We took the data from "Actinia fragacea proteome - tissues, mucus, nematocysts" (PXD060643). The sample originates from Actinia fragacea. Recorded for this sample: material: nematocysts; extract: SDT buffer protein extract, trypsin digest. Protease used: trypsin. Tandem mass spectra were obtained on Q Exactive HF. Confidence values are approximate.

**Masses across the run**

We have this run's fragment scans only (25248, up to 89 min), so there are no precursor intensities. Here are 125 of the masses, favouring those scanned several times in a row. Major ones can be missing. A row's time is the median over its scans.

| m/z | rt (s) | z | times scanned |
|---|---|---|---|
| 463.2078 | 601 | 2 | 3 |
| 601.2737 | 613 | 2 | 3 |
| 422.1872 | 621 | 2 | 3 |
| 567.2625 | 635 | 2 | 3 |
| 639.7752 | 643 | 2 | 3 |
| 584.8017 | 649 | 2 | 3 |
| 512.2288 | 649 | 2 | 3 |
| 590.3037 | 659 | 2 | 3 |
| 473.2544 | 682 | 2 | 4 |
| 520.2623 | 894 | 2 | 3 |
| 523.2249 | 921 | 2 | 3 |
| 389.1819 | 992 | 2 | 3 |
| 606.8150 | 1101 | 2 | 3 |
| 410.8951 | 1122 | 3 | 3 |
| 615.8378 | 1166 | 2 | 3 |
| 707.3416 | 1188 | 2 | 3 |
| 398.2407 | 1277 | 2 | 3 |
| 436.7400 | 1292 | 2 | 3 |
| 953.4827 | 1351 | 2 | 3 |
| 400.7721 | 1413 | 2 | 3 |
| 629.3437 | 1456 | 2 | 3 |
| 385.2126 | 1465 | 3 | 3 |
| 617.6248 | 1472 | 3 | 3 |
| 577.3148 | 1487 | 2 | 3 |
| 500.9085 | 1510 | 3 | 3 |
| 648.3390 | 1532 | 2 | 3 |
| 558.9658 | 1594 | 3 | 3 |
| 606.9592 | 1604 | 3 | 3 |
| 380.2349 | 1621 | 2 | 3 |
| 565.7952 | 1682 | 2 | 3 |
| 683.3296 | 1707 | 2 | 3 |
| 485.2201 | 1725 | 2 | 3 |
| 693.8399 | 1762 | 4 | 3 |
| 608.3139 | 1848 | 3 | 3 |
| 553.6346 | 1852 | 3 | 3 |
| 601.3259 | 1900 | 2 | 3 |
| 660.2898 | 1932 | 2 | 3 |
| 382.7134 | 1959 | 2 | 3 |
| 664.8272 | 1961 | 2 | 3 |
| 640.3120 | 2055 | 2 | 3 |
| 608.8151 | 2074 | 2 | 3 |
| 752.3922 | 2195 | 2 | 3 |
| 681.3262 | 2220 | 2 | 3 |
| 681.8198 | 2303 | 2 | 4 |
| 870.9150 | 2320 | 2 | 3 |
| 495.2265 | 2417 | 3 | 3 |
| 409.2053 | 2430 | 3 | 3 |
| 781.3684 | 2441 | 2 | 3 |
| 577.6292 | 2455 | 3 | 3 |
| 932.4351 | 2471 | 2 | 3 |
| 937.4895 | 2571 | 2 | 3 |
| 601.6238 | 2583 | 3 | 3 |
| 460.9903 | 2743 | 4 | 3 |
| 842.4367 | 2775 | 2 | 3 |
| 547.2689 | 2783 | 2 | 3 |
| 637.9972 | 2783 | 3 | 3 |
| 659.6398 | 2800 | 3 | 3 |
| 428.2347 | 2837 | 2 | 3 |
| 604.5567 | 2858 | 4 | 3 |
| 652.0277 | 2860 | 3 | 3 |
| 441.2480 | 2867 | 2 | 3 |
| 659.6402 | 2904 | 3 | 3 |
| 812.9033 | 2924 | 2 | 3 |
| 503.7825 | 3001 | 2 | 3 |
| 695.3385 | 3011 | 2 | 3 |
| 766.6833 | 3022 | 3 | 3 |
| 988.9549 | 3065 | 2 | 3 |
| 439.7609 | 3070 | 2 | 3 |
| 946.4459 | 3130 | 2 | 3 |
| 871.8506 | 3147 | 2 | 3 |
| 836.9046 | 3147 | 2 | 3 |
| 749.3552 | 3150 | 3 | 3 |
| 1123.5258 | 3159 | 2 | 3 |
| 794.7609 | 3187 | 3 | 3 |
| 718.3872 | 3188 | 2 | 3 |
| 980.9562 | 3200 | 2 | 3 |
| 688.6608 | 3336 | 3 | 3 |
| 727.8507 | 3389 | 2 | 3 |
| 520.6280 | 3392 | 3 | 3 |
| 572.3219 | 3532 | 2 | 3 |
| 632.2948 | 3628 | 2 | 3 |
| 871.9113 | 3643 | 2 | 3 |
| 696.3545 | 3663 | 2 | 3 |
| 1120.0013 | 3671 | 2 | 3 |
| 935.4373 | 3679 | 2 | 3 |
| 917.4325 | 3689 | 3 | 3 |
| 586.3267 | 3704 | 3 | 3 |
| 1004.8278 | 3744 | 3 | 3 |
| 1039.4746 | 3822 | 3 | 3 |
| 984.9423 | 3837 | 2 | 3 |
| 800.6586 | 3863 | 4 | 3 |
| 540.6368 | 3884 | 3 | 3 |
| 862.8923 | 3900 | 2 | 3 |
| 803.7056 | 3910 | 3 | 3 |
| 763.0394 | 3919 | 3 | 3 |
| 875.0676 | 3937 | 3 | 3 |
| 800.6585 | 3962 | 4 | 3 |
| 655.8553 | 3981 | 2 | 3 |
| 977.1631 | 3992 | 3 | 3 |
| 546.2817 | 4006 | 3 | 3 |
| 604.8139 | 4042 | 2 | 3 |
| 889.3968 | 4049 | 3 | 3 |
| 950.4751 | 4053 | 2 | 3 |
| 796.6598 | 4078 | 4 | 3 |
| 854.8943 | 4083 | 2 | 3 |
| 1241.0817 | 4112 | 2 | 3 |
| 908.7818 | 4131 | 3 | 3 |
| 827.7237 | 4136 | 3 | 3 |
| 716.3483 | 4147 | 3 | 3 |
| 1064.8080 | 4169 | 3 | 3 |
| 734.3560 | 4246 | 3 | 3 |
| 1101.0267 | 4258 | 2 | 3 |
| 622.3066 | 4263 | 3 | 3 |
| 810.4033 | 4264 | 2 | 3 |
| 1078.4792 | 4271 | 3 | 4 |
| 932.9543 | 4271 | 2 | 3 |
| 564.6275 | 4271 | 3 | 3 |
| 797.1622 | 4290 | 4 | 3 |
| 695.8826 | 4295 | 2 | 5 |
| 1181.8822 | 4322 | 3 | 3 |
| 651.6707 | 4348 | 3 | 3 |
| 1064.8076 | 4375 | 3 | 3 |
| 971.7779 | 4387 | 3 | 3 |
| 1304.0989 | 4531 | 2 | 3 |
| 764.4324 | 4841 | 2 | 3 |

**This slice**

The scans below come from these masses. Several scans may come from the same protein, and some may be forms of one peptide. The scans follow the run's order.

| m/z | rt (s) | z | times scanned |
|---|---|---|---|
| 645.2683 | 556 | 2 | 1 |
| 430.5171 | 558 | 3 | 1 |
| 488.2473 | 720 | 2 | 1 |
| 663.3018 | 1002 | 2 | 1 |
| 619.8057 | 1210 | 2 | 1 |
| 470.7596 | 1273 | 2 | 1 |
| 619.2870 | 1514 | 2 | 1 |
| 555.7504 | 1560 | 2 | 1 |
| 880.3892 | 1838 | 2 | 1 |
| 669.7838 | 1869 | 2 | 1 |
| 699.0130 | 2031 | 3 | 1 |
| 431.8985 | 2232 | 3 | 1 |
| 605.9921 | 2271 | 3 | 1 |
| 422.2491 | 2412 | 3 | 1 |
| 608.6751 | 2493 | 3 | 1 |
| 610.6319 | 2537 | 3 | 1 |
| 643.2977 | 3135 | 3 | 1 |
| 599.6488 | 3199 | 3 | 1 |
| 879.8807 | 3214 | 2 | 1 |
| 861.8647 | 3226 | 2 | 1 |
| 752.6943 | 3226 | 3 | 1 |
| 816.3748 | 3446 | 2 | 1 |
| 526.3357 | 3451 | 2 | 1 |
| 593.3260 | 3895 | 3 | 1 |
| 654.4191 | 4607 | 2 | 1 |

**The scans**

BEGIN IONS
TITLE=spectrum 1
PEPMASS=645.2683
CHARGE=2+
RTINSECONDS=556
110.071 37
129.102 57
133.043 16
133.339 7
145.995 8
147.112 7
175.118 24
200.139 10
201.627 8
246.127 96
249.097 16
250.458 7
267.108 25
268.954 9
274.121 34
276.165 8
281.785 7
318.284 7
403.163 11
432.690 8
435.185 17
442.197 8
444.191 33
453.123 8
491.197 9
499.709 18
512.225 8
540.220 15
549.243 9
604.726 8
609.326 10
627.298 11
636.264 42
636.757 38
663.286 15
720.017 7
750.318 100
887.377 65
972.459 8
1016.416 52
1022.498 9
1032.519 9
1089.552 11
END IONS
Proposed peptides:
  C[+57.0215]LEHSNENMR - probable, 90%
Ion assignments: 750.318 -> y6, 246.127 -> a2, 887.377 -> y7, 1016.416 -> y8, 636.264 -> parent-H2O 2+, 636.757 -> parent-NH3 2+, 110.071 -> imm H, 274.121 -> b2, 444.191 -> y7 2+, 267.108 -> int. EH, 175.118 -> y1, 499.709 -> y8-H2O 2+, 435.185 -> y7-H2O 2+, 249.097 -> int. EH-H2O, 133.043 -> a1, 540.220 -> b4, 663.286 -> y5, 403.163 -> b3, 549.243 -> y4, 512.225 -> a4

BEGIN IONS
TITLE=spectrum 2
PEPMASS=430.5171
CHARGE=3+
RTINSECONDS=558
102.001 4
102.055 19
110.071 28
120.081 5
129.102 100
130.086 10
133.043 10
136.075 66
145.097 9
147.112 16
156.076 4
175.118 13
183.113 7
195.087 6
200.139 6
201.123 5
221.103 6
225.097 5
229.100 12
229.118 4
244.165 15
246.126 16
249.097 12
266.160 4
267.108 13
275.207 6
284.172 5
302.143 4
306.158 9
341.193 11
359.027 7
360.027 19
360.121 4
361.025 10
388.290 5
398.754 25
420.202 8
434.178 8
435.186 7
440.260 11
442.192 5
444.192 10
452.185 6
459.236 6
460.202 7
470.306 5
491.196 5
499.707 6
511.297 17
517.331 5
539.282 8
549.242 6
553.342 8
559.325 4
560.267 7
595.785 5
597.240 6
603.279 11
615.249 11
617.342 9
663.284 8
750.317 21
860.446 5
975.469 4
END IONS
The same neutral mass as scan 1, in a different charge state and at about the same time. Recurring here: that scan's y1, y4, y5, y6 and y7 2+.
Proposed peptides:
  C[+57.0215]LEHSNENMR - secure, 99%
Ion assignments: 110.071 -> imm H, 750.317 -> y6, 102.055 -> imm E, 246.126 -> a2, 175.118 -> y1, 133.043 -> a1, 444.192 -> y7 2+, 306.158 -> y2, 420.202 -> y3, 663.284 -> y5, 435.186 -> y7-H2O 2+, 549.242 -> y4, 499.707 -> y8-H2O 2+

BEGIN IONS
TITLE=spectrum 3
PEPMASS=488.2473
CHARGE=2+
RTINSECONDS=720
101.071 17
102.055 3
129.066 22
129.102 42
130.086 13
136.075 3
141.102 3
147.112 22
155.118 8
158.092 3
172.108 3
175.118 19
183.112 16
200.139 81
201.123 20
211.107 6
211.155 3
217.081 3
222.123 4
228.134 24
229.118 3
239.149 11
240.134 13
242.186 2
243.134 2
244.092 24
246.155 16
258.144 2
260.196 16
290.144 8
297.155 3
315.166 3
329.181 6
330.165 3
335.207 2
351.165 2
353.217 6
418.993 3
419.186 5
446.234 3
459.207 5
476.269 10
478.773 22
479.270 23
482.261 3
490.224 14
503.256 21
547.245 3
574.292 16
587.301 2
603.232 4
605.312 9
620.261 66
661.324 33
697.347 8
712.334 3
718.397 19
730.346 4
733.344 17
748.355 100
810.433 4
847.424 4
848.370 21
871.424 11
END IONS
Proposed peptides:
  NLSSAGAEAR - secure, 99%
Ion assignments: 748.355 -> y8, 200.139 -> a2, 661.324 -> y7, 228.134 -> b2, 503.256 -> y5, 175.118 -> y1, 574.292 -> y6, 246.155 -> y2, 211.107 -> b2-NH3, 102.055 -> imm E, 297.155 -> b3-H2O, 315.166 -> b3, 158.092 -> y1-NH3, 446.234 -> y4

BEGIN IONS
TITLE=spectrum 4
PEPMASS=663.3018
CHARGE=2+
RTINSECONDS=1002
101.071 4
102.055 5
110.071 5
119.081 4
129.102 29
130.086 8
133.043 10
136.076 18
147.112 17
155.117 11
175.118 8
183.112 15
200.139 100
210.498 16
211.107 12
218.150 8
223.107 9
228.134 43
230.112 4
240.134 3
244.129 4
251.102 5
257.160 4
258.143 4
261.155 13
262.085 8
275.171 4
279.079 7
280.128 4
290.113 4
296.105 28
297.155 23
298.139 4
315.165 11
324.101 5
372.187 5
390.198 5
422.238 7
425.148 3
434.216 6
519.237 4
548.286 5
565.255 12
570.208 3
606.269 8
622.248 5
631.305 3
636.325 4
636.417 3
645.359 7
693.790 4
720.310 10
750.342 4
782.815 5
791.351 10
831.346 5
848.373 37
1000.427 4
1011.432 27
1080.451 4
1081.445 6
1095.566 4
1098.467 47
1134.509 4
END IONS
Proposed peptides:
  NLSYGANSEENK - secure, 99%
Ion assignments: 200.139 -> a2, 1098.467 -> y10, 228.134 -> b2, 848.373 -> y8, 129.102 -> y1-H2O, 1011.432 -> y9, 297.155 -> b3-H2O, 136.076 -> imm Y, 147.112 -> y1, 261.155 -> y2, 211.107 -> b2-NH3, 315.165 -> b3, 791.351 -> y7, 720.310 -> y6, 223.107 -> int. SY-CO, 130.086 -> y1-NH3, 606.269 -> y5, 1081.445 -> y10-NH3, 102.055 -> imm E, 251.102 -> int. SY, 831.346 -> y8-NH3, 390.198 -> y3, 372.187 -> y3-H2O, 519.237 -> y4, 1080.451 -> y10-H2O, 244.129 -> y2-NH3, 298.139 -> b3-NH3

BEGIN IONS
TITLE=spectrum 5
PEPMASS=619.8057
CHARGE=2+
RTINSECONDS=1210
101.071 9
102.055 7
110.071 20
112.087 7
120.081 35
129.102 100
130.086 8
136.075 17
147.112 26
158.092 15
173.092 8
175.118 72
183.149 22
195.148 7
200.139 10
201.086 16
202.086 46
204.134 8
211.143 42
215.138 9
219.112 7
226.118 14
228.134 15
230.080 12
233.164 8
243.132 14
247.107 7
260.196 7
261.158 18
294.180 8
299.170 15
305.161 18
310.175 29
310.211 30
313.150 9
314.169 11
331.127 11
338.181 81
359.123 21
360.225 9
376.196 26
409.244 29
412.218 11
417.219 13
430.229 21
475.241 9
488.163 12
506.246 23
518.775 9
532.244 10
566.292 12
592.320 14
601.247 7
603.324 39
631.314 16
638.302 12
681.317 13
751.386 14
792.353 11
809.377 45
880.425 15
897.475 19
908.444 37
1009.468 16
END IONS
Proposed peptides:
  SDKVQDLDYR - secure, 99%
Ion assignments: 338.181 -> y2, 175.118 -> y1, 809.377 -> y6, 908.444 -> y7, 430.229 -> b4, 136.075 -> imm Y, 158.092 -> y1-NH3, 681.317 -> y5, 566.292 -> y4, 792.353 -> y6-NH3, 412.218 -> b4-H2O, 518.775 -> y8 2+, 101.071 -> imm Q, 313.150 -> b3-H2O, 112.087 -> imm R-NH3

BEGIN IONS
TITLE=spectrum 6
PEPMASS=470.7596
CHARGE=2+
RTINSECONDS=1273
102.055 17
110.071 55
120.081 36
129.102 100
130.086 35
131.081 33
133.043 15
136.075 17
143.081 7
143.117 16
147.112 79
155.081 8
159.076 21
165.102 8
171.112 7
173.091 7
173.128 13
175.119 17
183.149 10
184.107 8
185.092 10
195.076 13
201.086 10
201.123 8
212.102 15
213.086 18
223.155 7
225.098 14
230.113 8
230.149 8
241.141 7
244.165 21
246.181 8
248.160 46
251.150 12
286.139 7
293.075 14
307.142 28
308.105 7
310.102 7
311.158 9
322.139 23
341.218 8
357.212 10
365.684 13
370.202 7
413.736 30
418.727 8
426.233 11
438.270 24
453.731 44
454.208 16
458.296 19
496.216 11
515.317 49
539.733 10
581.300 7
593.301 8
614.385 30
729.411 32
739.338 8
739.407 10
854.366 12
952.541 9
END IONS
Proposed peptides:
  NPDVGPITK - secure, 99%
Ion assignments: 129.102 -> y1-H2O, 147.112 -> y1, 515.317 -> y5, 248.160 -> y2, 130.086 -> y1-NH3, 729.411 -> y7, 413.736 -> y8 2+, 614.385 -> y6, 458.296 -> y4, 212.102 -> b2, 195.076 -> b2-NH3, 230.149 -> y2-H2O, 184.107 -> a2, 310.102 -> b3-NH3

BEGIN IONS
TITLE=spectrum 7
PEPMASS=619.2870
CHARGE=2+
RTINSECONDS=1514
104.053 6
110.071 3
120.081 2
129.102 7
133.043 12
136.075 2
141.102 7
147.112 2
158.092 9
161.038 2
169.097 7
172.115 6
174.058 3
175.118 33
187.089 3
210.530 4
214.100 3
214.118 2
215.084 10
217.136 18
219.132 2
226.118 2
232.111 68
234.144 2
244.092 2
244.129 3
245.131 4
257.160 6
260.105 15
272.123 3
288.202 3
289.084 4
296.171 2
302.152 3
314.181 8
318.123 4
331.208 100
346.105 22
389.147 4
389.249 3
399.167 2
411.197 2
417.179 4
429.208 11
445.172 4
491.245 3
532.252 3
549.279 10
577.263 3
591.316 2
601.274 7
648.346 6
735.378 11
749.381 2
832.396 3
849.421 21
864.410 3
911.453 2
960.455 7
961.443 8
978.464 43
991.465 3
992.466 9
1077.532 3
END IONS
Proposed peptides:
  C[+57.0215]VENSVC[+57.0215]TLR - secure, 99%
Ion assignments: 232.111 -> a2, 978.464 -> y8, 175.118 -> y1, 849.421 -> y7, 260.105 -> b2, 133.043 -> a1, 735.378 -> y6, 549.279 -> y4, 158.092 -> y1-NH3, 961.443 -> y8-NH3, 960.455 -> y8-H2O, 648.346 -> y5, 389.147 -> b3, 1077.532 -> y9, 288.202 -> y2, 389.249 -> y3, 832.396 -> y7-NH3, 532.252 -> y4-NH3, 244.092 -> int. EN

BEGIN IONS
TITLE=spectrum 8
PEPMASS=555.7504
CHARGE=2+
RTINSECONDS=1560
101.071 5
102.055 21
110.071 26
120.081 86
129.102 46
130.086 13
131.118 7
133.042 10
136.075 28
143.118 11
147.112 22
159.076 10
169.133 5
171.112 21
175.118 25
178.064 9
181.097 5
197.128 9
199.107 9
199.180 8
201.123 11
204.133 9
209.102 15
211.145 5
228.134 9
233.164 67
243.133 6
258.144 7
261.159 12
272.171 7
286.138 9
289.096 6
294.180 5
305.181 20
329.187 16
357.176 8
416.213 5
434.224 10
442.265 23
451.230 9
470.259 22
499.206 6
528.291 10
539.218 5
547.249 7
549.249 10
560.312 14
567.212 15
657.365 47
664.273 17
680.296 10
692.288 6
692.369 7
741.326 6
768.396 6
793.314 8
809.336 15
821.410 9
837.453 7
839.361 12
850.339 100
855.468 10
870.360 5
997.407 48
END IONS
Proposed peptides:
  IFGEDDETGK - secure, 99%
Ion assignments: 850.339 -> y8, 120.081 -> imm F, 233.164 -> a2, 997.407 -> y9, 129.102 -> y1-H2O, 147.112 -> y1, 102.055 -> imm E, 305.181 -> y3, 664.273 -> y6, 130.086 -> y1-NH3, 261.159 -> b2, 549.249 -> y5, 434.224 -> y4, 159.076 -> int. TG, 204.133 -> y2, 793.314 -> y7, 499.206 -> y9 2+, 416.213 -> y4-H2O

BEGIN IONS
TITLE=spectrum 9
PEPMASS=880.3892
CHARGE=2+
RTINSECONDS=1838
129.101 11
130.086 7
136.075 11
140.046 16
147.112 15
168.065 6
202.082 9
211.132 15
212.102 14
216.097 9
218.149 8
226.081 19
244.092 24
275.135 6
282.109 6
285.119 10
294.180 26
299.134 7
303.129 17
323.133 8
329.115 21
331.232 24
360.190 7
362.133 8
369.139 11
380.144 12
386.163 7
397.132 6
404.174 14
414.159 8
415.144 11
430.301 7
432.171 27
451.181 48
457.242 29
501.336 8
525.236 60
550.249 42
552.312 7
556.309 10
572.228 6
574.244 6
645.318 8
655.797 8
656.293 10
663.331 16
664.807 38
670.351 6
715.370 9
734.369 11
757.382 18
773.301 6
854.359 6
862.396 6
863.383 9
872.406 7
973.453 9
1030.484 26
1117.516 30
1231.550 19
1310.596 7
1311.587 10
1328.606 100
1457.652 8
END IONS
Proposed peptides:
  TSNEPNSGTDSNVYFK - secure, 99%
Ion assignments: 1328.606 -> y12, 550.249 -> y10-H2O 2+, 664.807 -> y12 2+, 1117.516 -> y10, 457.242 -> y3, 432.171 -> b4, 1030.484 -> y9, 294.180 -> y2, 244.092 -> int. NE, 226.081 -> int. NE-H2O, 1231.550 -> y11, 757.382 -> y6, 303.129 -> b3, 147.112 -> y1, 404.174 -> a4, 212.102 -> int. PN, 129.101 -> y1-H2O, 415.144 -> b4-NH3, 136.075 -> imm Y, 556.309 -> y4, 1311.587 -> y12-NH3, 285.119 -> b3-H2O, 656.293 -> y12-NH3 2+, 973.453 -> y8, 216.097 -> int. NE-CO, 202.082 -> int. SN, 655.797 -> y12-H2O 2+, 414.159 -> b4-H2O, 1457.652 -> y13, 1310.596 -> y12-H2O, 299.134 -> int. PNS, 872.406 -> y7, 130.086 -> y1-NH3, 572.228 -> int. PNSGTD, 670.351 -> y5, 275.135 -> a3

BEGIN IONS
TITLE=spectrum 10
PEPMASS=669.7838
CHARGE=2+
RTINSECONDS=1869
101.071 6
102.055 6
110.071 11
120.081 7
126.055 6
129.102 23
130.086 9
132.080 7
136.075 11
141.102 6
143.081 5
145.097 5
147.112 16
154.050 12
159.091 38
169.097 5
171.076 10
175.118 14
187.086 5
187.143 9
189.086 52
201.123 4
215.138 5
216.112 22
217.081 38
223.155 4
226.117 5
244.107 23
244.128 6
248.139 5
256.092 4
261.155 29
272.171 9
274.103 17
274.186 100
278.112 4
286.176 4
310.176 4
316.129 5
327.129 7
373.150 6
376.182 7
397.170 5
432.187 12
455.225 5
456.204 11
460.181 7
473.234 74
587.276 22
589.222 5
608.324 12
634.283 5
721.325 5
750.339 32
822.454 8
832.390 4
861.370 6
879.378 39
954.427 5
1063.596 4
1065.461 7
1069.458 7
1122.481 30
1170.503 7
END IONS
Proposed peptides:
  SEGWEYNPDNK - secure, 99%
Ion assignments: 473.234 -> y4, 189.086 -> a2, 879.378 -> y7, 159.091 -> imm W, 217.081 -> b2, 750.339 -> y6, 1122.481 -> y9, 261.155 -> y2, 244.107 -> int. GW, 129.102 -> y1-H2O, 587.276 -> y5, 216.112 -> int. GW-CO, 274.103 -> b3, 147.112 -> y1, 432.187 -> a4, 456.204 -> y4-NH3, 136.075 -> imm Y, 130.086 -> y1-NH3, 1065.461 -> y8, 327.129 -> int. NPD, 376.182 -> y3, 460.181 -> b4, 102.055 -> imm E, 861.370 -> y7-H2O, 373.150 -> int. EGW, 244.128 -> y2-NH3, 316.129 -> int. WE, 589.222 -> b5, 455.225 -> y4-H2O, 256.092 -> b3-H2O, 278.112 -> int. YN

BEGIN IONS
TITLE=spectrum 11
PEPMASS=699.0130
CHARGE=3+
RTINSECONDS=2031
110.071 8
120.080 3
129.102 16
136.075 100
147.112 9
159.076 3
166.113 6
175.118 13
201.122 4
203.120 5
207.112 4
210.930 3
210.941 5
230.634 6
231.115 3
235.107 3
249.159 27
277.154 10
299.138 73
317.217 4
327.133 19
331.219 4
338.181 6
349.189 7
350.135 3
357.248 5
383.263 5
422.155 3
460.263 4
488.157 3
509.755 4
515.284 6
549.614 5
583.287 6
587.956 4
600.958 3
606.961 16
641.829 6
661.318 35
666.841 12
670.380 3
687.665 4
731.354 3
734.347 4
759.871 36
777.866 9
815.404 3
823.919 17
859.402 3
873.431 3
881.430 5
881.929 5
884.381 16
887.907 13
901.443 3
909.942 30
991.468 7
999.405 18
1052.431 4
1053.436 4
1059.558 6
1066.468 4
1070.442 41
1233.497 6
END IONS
Proposed peptides:
  LYGDKGETSDIVLEDERR - secure, 99%
Ion assignments: 136.075 -> imm Y, 759.871 -> y13 2+, 661.318 -> y17 3+, 909.942 -> y16 2+, 249.159 -> a2, 823.919 -> y14 2+, 606.961 -> y16 3+, 175.118 -> y1, 666.841 -> y11 2+, 277.154 -> b2, 991.468 -> y17 2+, 515.284 -> y8 2+, 230.634 -> y3 2+, 166.113 -> y2 2+, 881.929 -> y15 2+ iso1, 881.430 -> y15 2+, 587.956 -> y15 3+, 331.219 -> y2, 460.263 -> y3, 1066.468 -> b10, 731.354 -> y12 2+, 815.404 -> y14-NH3 2+

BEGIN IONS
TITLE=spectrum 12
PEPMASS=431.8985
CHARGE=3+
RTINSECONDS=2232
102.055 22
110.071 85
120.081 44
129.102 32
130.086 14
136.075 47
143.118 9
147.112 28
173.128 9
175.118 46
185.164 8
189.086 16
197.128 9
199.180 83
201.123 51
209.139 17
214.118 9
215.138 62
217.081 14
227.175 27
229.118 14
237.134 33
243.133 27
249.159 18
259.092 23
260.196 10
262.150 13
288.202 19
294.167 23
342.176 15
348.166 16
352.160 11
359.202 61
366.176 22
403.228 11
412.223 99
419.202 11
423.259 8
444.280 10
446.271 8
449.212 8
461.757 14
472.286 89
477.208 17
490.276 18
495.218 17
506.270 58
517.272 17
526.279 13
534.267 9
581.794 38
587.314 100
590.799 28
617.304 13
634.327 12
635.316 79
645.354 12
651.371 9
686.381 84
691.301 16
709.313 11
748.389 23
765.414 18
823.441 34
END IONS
Proposed peptides:
  LEEVHVDIPSR - secure, 99%
Ion assignments: 587.314 -> y5, 412.223 -> y7 2+, 472.286 -> y4, 110.071 -> imm H, 686.381 -> y6, 215.138 -> a2, 359.202 -> y3, 201.123 -> int. EV-CO, 175.118 -> y1, 581.794 -> y10-H2O 2+, 823.441 -> y7, 237.134 -> int. VH, 590.799 -> y10 2+, 243.133 -> b2, 259.092 -> int. EE, 102.055 -> imm E, 366.176 -> int. EVH, 495.218 -> int. EEVH, 209.139 -> int. VH-CO, 517.272 -> y9-H2O 2+, 348.166 -> int. EVH-H2O, 342.176 -> y3-NH3, 461.757 -> y8 2+, 229.118 -> int. EV, 262.150 -> y2, 526.279 -> y9 2+, 352.160 -> int. HVD

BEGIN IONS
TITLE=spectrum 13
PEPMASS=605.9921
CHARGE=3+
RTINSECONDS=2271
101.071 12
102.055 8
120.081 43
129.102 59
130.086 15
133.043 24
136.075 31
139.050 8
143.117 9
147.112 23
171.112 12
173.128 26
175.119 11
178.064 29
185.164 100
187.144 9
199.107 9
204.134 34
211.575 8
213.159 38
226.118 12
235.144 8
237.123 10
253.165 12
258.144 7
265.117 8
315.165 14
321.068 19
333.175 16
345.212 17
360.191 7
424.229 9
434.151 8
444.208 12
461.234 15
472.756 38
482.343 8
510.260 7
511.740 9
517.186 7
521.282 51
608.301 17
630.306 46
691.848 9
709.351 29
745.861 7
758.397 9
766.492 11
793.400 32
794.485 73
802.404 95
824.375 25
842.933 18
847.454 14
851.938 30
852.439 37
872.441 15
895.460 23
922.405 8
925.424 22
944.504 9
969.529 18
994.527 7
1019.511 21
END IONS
Proposed peptides:
  IVLRPTGGPTDTFQEGK - secure, 99%
Ion assignments: 185.164 -> a2, 802.404 -> y15 2+, 794.485 -> b8, 129.102 -> y1-H2O, 120.081 -> imm F, 213.159 -> b2, 852.439 -> y16 2+ iso1, 204.134 -> y2, 793.400 -> y15-H2O 2+, 851.938 -> y16 2+, 709.351 -> y6, 824.375 -> y7, 147.112 -> y1, 925.424 -> y8, 842.933 -> y16-H2O 2+, 608.301 -> y5, 333.175 -> y3, 130.086 -> y1-NH3, 461.234 -> y4, 315.165 -> y3-H2O, 444.208 -> y4-NH3, 101.071 -> imm Q, 171.112 -> int. PT-CO, 766.492 -> a8, 199.107 -> int. PT, 511.740 -> y9 2+, 482.343 -> b4, 102.055 -> imm E, 745.861 -> y14 2+
Further peaks fit a co-eluting peptide: C[+57.0215]C[+57.0215]LTYVFNKPQEEK/3 at m/z 605.95, with 321.068 -> b2, 434.151 -> b3, 630.306 -> y5, 758.397 -> y6, 872.441 -> y7, 1019.511 -> y8

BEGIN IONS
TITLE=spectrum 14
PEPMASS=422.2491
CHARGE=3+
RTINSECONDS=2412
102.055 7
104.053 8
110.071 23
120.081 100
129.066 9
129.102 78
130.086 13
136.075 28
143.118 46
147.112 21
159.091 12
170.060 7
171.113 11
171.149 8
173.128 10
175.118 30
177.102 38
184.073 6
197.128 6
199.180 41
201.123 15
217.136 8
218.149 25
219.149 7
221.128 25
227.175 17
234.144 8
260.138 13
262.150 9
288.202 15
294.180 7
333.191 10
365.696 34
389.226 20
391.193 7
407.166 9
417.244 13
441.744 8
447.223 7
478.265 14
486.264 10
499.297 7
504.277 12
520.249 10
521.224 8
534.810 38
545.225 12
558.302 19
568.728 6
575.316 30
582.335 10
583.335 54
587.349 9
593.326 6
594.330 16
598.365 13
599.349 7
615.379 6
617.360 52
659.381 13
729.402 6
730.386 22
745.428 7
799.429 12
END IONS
Proposed peptides:
  VPLRPDGLLER - secure, 99%
Ion assignments: 583.335 -> y10 2+, 534.810 -> y9 2+, 175.118 -> y1, 389.226 -> y10 3+, 478.265 -> y8 2+, 417.244 -> y3, 799.429 -> y7, 587.349 -> y5, 294.180 -> y5 2+, 102.055 -> imm E, 197.128 -> b2

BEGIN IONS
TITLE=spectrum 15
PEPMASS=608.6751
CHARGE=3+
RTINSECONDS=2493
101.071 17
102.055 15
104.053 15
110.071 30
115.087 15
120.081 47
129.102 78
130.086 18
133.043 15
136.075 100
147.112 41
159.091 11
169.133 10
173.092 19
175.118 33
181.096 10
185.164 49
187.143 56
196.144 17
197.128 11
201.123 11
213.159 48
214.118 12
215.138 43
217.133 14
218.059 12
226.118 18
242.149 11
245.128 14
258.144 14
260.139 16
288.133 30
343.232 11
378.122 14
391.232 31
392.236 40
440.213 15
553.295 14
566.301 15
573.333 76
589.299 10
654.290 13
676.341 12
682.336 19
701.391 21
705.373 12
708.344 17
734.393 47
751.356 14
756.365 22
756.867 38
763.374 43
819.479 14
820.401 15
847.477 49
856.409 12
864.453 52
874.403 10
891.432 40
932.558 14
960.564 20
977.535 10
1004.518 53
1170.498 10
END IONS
Proposed peptides:
  RGPPTGPALIYQPTTVR - probable, 90%
Ion assignments: 136.075 -> imm Y, 573.333 -> y5, 864.453 -> y7, 847.477 -> b9, 734.393 -> b8, 175.118 -> y1, 701.391 -> y6, 960.564 -> b10, 226.118 -> int. GPA, 101.071 -> imm Q, 566.301 -> b6, 819.479 -> a9, 932.558 -> a10, 977.535 -> y8

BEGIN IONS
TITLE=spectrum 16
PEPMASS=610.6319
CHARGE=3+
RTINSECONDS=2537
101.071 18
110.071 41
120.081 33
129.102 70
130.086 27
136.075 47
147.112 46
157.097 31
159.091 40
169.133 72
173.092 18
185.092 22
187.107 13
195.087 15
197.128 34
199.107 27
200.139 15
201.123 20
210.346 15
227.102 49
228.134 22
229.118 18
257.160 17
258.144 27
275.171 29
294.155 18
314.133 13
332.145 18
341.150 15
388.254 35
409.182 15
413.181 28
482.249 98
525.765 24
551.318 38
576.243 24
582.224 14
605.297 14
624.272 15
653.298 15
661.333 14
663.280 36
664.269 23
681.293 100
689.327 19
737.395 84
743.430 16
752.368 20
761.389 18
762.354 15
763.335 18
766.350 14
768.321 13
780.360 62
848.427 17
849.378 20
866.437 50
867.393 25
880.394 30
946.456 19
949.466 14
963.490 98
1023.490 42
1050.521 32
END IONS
Proposed peptides:
  VGHDNTGVSPEWYLQK - secure, 99%
Ion assignments: 681.293 -> b7, 963.490 -> y7, 482.249 -> y7 2+, 737.395 -> y5, 129.102 -> a2, 780.360 -> b8, 866.437 -> y6, 227.102 -> int. PE, 136.075 -> imm Y, 147.112 -> y1, 110.071 -> imm H, 159.091 -> imm W, 551.318 -> y4, 663.280 -> b7-H2O, 388.254 -> y3, 1050.521 -> y8, 157.097 -> b2, 275.171 -> y2, 413.181 -> int. PEW, 199.107 -> int. PE-CO, 258.144 -> y2-NH3, 130.086 -> y1-NH3, 867.393 -> b9, 525.765 -> y8 2+, 576.243 -> int. PEWY, 664.269 -> b7-NH3, 185.092 -> int. SP, 849.378 -> b9-H2O, 752.368 -> a8, 689.327 -> int. PEWYL, 763.335 -> b8-NH3, 294.155 -> b3, 332.145 -> b7-H2O 2+, 101.071 -> imm Q, 257.160 -> y2-H2O, 848.427 -> y6-H2O, 624.272 -> b6, 195.087 -> int. GH, 762.354 -> b8-H2O, 409.182 -> b4, 341.150 -> b7 2+, 653.298 -> a7, 187.107 -> int. VS, 314.133 -> int. SPE

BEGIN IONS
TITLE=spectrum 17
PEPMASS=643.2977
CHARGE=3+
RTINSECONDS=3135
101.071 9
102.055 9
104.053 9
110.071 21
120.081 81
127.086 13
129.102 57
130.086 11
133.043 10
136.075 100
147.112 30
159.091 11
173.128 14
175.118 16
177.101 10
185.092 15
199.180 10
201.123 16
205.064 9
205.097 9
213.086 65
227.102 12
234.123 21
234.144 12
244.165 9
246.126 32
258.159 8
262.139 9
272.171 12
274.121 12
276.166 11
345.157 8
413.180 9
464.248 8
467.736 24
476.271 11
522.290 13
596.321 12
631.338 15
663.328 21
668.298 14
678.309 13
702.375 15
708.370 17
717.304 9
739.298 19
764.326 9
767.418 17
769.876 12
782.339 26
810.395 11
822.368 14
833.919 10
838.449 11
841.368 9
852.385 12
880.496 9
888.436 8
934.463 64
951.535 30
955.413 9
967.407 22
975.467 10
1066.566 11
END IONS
Proposed peptides:
  LSHDNTNPDPEWFLDK - secure, 99%
Ion assignments: 120.081 -> imm F, 934.463 -> y7, 129.102 -> y1-H2O, 147.112 -> y1, 782.339 -> b7, 467.736 -> y7 2+, 110.071 -> imm H, 708.370 -> y5, 201.123 -> b2, 668.298 -> b6, 173.128 -> a2, 522.290 -> y4, 159.091 -> imm W, 130.086 -> y1-NH3, 764.326 -> b7-H2O, 102.055 -> imm E, 262.139 -> y2, 413.180 -> int. PEW

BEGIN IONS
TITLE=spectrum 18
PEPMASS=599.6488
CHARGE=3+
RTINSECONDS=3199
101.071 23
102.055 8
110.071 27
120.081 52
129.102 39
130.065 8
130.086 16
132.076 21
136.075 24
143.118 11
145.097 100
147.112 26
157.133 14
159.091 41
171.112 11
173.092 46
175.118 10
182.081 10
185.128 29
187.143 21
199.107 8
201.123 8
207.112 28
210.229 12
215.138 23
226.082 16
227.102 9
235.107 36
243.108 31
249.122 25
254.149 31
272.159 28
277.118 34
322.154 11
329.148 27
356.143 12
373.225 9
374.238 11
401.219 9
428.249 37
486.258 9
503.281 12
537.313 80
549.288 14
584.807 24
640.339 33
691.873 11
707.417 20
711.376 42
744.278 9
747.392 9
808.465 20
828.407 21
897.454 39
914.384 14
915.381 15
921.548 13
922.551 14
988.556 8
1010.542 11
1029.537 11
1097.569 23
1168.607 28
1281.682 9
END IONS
Proposed peptides:
  TANQTLASLWAHENLK - secure, 99%
Ion assignments: 145.097 -> a2, 173.092 -> b2, 711.376 -> y6, 159.091 -> imm W, 897.454 -> y7, 129.102 -> y1-H2O, 640.339 -> y5, 254.149 -> int. LAS-H2O, 1168.607 -> y10, 272.159 -> int. LAS, 110.071 -> imm H, 147.112 -> y1, 584.807 -> y10 2+, 1097.569 -> y9, 101.071 -> imm Q, 130.086 -> y1-NH3, 549.288 -> y9 2+, 503.281 -> y4, 691.873 -> y12 2+, 374.238 -> y3, 1010.542 -> y8, 747.392 -> y13-NH3 2+, 1281.682 -> y11, 486.258 -> y4-NH3, 102.055 -> imm E

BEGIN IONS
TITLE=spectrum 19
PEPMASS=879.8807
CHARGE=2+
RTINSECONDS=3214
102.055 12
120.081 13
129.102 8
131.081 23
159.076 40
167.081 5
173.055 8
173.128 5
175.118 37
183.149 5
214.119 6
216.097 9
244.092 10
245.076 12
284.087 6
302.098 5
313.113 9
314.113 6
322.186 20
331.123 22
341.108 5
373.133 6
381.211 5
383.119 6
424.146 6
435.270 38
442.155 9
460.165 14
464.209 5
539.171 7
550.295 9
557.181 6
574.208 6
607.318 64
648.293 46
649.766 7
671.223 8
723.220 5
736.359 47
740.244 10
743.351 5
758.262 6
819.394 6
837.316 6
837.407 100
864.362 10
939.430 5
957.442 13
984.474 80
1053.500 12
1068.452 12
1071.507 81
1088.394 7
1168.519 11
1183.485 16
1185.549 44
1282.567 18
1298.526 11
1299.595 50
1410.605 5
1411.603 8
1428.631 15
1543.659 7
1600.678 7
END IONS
Proposed peptides:
  SAGDENNSFTEGDLFR - secure, 99%
Ion assignments: 837.407 -> y7, 1071.507 -> y9, 984.474 -> y8, 607.318 -> y5, 1299.595 -> y11, 736.359 -> y6, 1185.549 -> y10, 159.076 -> b2, 435.270 -> y3, 175.118 -> y1, 131.081 -> a2, 331.123 -> b4, 322.186 -> y2, 1282.567 -> y11-NH3, 1428.631 -> y12, 460.165 -> b5, 120.081 -> imm F, 245.076 -> int. DE, 1053.500 -> y9-H2O, 102.055 -> imm E, 1168.519 -> y10-NH3, 244.092 -> int. EN, 216.097 -> b3, 442.155 -> b5-H2O, 550.295 -> y4, 313.113 -> b4-H2O, 671.223 -> b7-NH3, 173.055 -> int. GD, 1411.603 -> y12-NH3, 1543.659 -> y13, 1600.678 -> y14, 373.133 -> int. AGDE, 574.208 -> b6, 758.262 -> b8-NH3, 284.087 -> int. GDE-H2O, 557.181 -> b6-NH3, 819.394 -> y7-H2O, 302.098 -> int. GDE

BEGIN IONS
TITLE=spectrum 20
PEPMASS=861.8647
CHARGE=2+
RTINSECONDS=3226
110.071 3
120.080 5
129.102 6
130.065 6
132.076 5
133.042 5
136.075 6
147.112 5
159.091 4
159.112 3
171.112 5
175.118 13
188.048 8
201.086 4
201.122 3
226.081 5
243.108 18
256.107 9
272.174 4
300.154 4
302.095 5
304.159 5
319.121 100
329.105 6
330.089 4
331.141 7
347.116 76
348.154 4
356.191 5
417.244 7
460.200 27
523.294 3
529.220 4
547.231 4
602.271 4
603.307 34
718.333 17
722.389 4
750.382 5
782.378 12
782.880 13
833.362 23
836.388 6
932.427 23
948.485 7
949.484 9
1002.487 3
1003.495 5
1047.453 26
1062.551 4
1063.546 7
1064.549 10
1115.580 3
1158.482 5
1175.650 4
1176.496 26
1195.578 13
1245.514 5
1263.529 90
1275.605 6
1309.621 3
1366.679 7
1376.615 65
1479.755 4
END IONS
Proposed peptides:
  C[+57.0215]WLSEDVDDGEVE[+14.0157]R - uncertain, 45%
  C[+57.0215]WLSEDVDDGE[+14.0157]VER - outside chance, 25%
Ion assignments, assuming the first: 319.121 -> a2, 1263.529 -> y11, 347.116 -> b2, 1376.615 -> y12, 603.307 -> y5, 460.200 -> b3, 1047.453 -> y9, 1176.496 -> y10, 932.427 -> y8, 833.362 -> y7, 718.333 -> y6, 175.118 -> y1, 417.244 -> y3, 329.105 -> b2-H2O, 133.042 -> a1, 1245.514 -> y11-H2O, 302.095 -> int. DGE, 1158.482 -> y10-H2O, 547.231 -> b4, 529.220 -> b4-H2O, 159.091 -> imm W, 201.122 -> int. LS

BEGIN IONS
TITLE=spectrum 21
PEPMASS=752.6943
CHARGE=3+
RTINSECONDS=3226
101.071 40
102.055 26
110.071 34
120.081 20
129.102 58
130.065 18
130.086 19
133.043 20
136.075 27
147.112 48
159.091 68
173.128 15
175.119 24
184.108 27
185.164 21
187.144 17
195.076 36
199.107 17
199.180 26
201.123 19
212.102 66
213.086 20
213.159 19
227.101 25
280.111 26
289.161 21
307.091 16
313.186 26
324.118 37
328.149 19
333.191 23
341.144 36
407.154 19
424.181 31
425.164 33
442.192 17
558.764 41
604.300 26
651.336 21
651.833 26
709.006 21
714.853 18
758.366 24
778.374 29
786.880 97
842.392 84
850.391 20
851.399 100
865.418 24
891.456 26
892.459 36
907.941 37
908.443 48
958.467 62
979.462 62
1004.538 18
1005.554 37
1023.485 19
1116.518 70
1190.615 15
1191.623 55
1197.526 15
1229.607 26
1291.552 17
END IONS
Proposed peptides:
  NPETLEGSAGAIHNLTAC[+57.0215]SWK - secure, 99%
Ion assignments: 851.399 -> y16 2+, 786.880 -> y15 2+, 842.392 -> y16-H2O 2+, 1116.518 -> y9, 159.091 -> imm W, 212.102 -> b2, 979.462 -> y8, 958.467 -> y18 2+, 129.102 -> y1-H2O, 147.112 -> y1, 908.443 -> y17 2+ iso1, 558.764 -> y9 2+, 324.118 -> b3-NH3, 907.941 -> y17 2+, 341.144 -> b3, 195.076 -> b2-NH3, 110.071 -> imm H, 425.164 -> b4-NH3, 424.181 -> b4-H2O, 778.374 -> y15-NH3 2+, 184.108 -> a2, 313.186 -> int. AGAI, 102.055 -> imm E, 1229.607 -> y10, 227.101 -> int. PE, 865.418 -> y7, 758.366 -> y14 2+, 333.191 -> y2, 133.043 -> imm C(cam), 328.149 -> int. PET, 130.086 -> y1-NH3, 714.853 -> y13 2+, 442.192 -> b4, 199.107 -> int. PE-CO

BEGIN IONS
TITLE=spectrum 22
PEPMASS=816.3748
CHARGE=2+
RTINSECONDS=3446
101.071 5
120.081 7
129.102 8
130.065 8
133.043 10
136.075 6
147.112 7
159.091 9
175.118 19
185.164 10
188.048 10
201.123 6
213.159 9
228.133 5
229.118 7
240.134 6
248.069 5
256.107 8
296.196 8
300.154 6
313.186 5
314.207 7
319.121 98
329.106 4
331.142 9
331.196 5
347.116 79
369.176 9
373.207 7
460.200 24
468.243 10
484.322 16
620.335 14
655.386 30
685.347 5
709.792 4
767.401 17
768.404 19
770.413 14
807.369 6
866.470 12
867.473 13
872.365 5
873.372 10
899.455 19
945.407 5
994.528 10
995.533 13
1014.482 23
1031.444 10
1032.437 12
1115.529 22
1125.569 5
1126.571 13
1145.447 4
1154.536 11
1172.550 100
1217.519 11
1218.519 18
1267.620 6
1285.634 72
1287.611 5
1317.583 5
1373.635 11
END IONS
Proposed peptides:
  C[+57.0215]WLGTDEDGNPLVR - secure, 99%
Ion assignments: 1172.550 -> y11, 319.121 -> a2, 347.116 -> b2, 1285.634 -> y12, 655.386 -> y6, 460.200 -> b3, 1014.482 -> y9, 1115.529 -> y10, 175.118 -> y1, 899.455 -> y8, 484.322 -> y4, 770.413 -> y7, 1154.536 -> y11-H2O, 133.043 -> a1, 185.164 -> int. LV-CO, 159.091 -> imm W, 213.159 -> int. LV, 1267.620 -> y12-H2O, 807.369 -> parent-H2O 2+, 329.106 -> b2-H2O

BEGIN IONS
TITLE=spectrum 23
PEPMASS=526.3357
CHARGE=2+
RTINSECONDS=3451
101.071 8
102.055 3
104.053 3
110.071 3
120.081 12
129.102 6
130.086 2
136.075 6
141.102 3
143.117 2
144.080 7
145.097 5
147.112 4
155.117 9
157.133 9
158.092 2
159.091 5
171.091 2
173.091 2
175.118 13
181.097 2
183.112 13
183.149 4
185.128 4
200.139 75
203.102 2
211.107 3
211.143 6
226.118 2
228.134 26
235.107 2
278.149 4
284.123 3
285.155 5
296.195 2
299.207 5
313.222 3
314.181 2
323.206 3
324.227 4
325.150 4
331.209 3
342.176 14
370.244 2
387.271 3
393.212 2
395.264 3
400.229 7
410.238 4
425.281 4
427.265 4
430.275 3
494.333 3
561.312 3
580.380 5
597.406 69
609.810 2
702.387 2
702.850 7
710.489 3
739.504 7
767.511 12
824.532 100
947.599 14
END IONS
Proposed peptides:
  NLGGIPIIVR - secure, 99%
Ion assignments: 824.532 -> y8, 200.139 -> a2, 597.406 -> y5, 228.134 -> b2, 342.176 -> b4, 175.118 -> y1, 767.511 -> y7, 211.143 -> int. IP, 285.155 -> b3, 299.207 -> y5 2+, 580.380 -> y5-NH3, 324.227 -> int. IPI, 183.149 -> int. IP-CO, 325.150 -> b4-NH3, 710.489 -> y6, 211.107 -> b2-NH3, 387.271 -> y3, 158.092 -> y1-NH3, 370.244 -> y3-NH3, 314.181 -> a4

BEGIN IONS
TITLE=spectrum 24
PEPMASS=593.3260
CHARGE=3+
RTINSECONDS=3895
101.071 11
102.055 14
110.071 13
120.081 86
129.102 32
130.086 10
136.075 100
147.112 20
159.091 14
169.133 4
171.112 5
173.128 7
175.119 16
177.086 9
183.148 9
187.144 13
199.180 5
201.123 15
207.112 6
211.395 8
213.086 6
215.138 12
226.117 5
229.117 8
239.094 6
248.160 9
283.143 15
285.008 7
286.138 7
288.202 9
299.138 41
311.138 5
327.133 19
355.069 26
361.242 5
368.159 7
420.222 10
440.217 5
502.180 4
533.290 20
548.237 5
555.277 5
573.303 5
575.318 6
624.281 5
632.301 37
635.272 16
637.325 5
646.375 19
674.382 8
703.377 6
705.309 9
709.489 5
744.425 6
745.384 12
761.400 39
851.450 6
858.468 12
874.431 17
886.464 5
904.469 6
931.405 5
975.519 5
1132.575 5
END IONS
Proposed peptides:
  IDKFAVETLDIGDLTK - secure, 99%
Ion assignments: 120.081 -> imm F, 761.400 -> y7, 129.102 -> y1-H2O, 533.290 -> y5, 147.112 -> y1, 646.375 -> y6, 201.123 -> a2, 102.055 -> imm E, 130.086 -> y1-NH3, 248.160 -> y2, 229.117 -> b2, 674.382 -> b6, 286.138 -> int. DIG, 575.318 -> b5, 904.469 -> b8, 361.242 -> y3, 886.464 -> b8-H2O, 1132.575 -> b10, 975.519 -> y9
Further peaks fit a co-eluting peptide: YYLLPDWSK/2 at m/z 592.80, with 327.133 -> b2, 420.222 -> y3, 440.217 -> b3, 632.301 -> y5, 745.384 -> y6, 858.468 -> y7

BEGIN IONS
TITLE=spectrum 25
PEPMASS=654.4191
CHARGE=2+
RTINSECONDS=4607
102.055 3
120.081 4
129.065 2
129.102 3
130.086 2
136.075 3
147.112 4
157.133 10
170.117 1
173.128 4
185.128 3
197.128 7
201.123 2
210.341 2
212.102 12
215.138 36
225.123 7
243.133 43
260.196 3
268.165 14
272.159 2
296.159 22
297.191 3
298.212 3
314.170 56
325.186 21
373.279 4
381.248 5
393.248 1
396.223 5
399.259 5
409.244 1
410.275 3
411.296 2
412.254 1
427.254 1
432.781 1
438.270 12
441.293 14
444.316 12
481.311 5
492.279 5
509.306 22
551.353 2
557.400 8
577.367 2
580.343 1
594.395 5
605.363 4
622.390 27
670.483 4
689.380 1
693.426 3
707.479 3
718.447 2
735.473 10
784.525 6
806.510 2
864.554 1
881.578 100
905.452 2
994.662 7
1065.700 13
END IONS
Proposed peptides:
  ELAIPNIIALLK - secure, 99%
Ion assignments: 881.578 -> y8, 314.170 -> b3, 243.133 -> b2, 215.138 -> a2, 622.390 -> int. PNIIAL, 509.306 -> int. PNIIA, 296.159 -> b3-H2O, 325.186 -> int. IPN, 441.293 -> y8 2+, 1065.700 -> y10, 438.270 -> int. IPNI, 212.102 -> int. PN, 444.316 -> y4, 157.133 -> int. LA-CO, 557.400 -> y5, 994.662 -> y9, 225.123 -> b2-H2O, 784.525 -> y7, 399.259 -> a4, 396.223 -> int. AIPN, 147.112 -> y1, 670.483 -> y6, 373.279 -> y3, 298.212 -> int. LAI, 260.196 -> y2, 185.128 -> int. LA, 102.055 -> a1, 129.102 -> y1-H2O, 411.296 -> int. IIAL, 130.086 -> y1-NH3, 427.254 -> b4, 412.254 -> int. NIIA, 432.781 -> y8-NH3 2+, 409.244 -> b4-H2O, 864.554 -> y8-NH3

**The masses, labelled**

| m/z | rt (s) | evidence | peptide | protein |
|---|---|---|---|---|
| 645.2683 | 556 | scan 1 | C[+57.0215]LEHSNENMR | Lipoxygenase homology domain-containing protein 1-like (A0A6P8J4E4) |
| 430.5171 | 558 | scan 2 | C[+57.0215]LEHSNENMR | Lipoxygenase homology domain-containing protein 1-like (A0A6P8J4E4) |
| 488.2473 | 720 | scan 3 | NLSSAGAEAR | Lipoxygenase homology domain-containing protein 1-like (A0A6P8J4E4) |
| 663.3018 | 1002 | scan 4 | NLSYGANSEENK | Lipoxygenase homology domain-containing protein 1-like (A0A6P8J4E4) |
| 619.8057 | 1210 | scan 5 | SDKVQDLDYR | Lipoxygenase homology domain-containing protein 1-like (A0A6P8J4E4) |
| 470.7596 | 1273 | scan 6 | NPDVGPITK | Lipoxygenase homology domain-containing protein 1-like (A0A6P8J4E4) |
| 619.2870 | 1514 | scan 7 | C[+57.0215]VENSVC[+57.0215]TLR | Lipoxygenase homology domain-containing protein 1-like (A0A6P8J4E4) |
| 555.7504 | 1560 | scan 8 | IFGEDDETGK | Lipoxygenase homology domain-containing protein 1-like (A0A6P8J4E4) |
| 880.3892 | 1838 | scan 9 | TSNEPNSGTDSNVYFK | Lipoxygenase homology domain-containing protein 1-like (A0A6P8J4E4) |
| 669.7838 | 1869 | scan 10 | SEGWEYNPDNK | Lipoxygenase homology domain-containing protein 1-like (A0A6P8J4E4) |
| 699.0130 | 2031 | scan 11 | LYGDKGETSDIVLEDERR | Lipoxygenase homology domain-containing protein 1-like (A0A6P8J4E4) |
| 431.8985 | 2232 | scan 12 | LEEVHVDIPSR | Lipoxygenase homology domain-containing protein 1-like (A0A6P8J4E4) |
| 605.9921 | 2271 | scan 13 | IVLRPTGGPTDTFQEGK | Lipoxygenase homology domain-containing protein 1-like (A0A6P8J4E4) |
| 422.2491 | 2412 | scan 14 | VPLRPDGLLER | Lipoxygenase homology domain-containing protein 1-like (A0A6P8J4E4) |
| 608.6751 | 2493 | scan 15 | RGPPTGPALIYQPTTVR | Lipoxygenase homology domain-containing protein 1-like (A0A6P8J4E4) |
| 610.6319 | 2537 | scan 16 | VGHDNTGVSPEWYLQK | Lipoxygenase homology domain-containing protein 1-like (A0A6P8J4E4) |
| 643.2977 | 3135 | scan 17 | LSHDNTNPDPEWFLDK | Lipoxygenase homology domain-containing protein 1-like (A0A6P8J4E4) |
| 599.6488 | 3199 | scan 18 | TANQTLASLWAHENLK | Lipoxygenase homology domain-containing protein 1-like (A0A6P8J4E4) |
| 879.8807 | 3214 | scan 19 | SAGDENNSFTEGDLFR | Lipoxygenase homology domain-containing protein 1-like (A0A6P8J4E4) |
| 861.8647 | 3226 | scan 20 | C[+57.0215]WLSEDVDDGEVE[+14.0157]R (only a guess) | Lipoxygenase homology domain-containing protein 1-like (A0A6P8J4E4), if the peptide is right |
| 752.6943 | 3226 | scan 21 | NPETLEGSAGAIHNLTAC[+57.0215]SWK | Lipoxygenase homology domain-containing protein 1-like (A0A6P8J4E4) |
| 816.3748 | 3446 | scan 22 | C[+57.0215]WLGTDEDGNPLVR | Lipoxygenase homology domain-containing protein 1-like (A0A6P8J4E4) |
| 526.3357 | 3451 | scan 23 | NLGGIPIIVR | Lipoxygenase homology domain-containing protein 1-like (A0A6P8J4E4) |
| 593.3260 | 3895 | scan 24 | IDKFAVETLDIGDLTK | Lipoxygenase homology domain-containing protein 1-like (A0A6P8J4E4) |
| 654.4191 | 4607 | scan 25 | ELAIPNIIALLK | Lipoxygenase homology domain-containing protein 1-like (A0A6P8J4E4) |

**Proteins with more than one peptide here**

- Scans 1, 2, 3, 4, 5, 6, 7, 8, 9, 10, 11, 12, 13, 14, 15, 16, 17, 18, 19, 21, 22, 23, 24 and 25: 23 peptides of Lipoxygenase homology domain-containing protein 1-like (LOC116308302, A0A6P8J4E4, Actinia tenebrosa). These scans cover residues 216-231, 334-350, 461-471, 623-638, 993-1008, 1243-1258, 1294-1303, 1446-1455, 1480-1488, 1523-1536, 1575-1592, 1633-1643, 1712-1727, 1873-1892, 1901-1912, 2005-2014, 2044-2053, 2112-2128, 2139-2159, 2171-2182, 2284-2299 and 2304-2314 of its 2472 residues. Scan 20 may belong here too.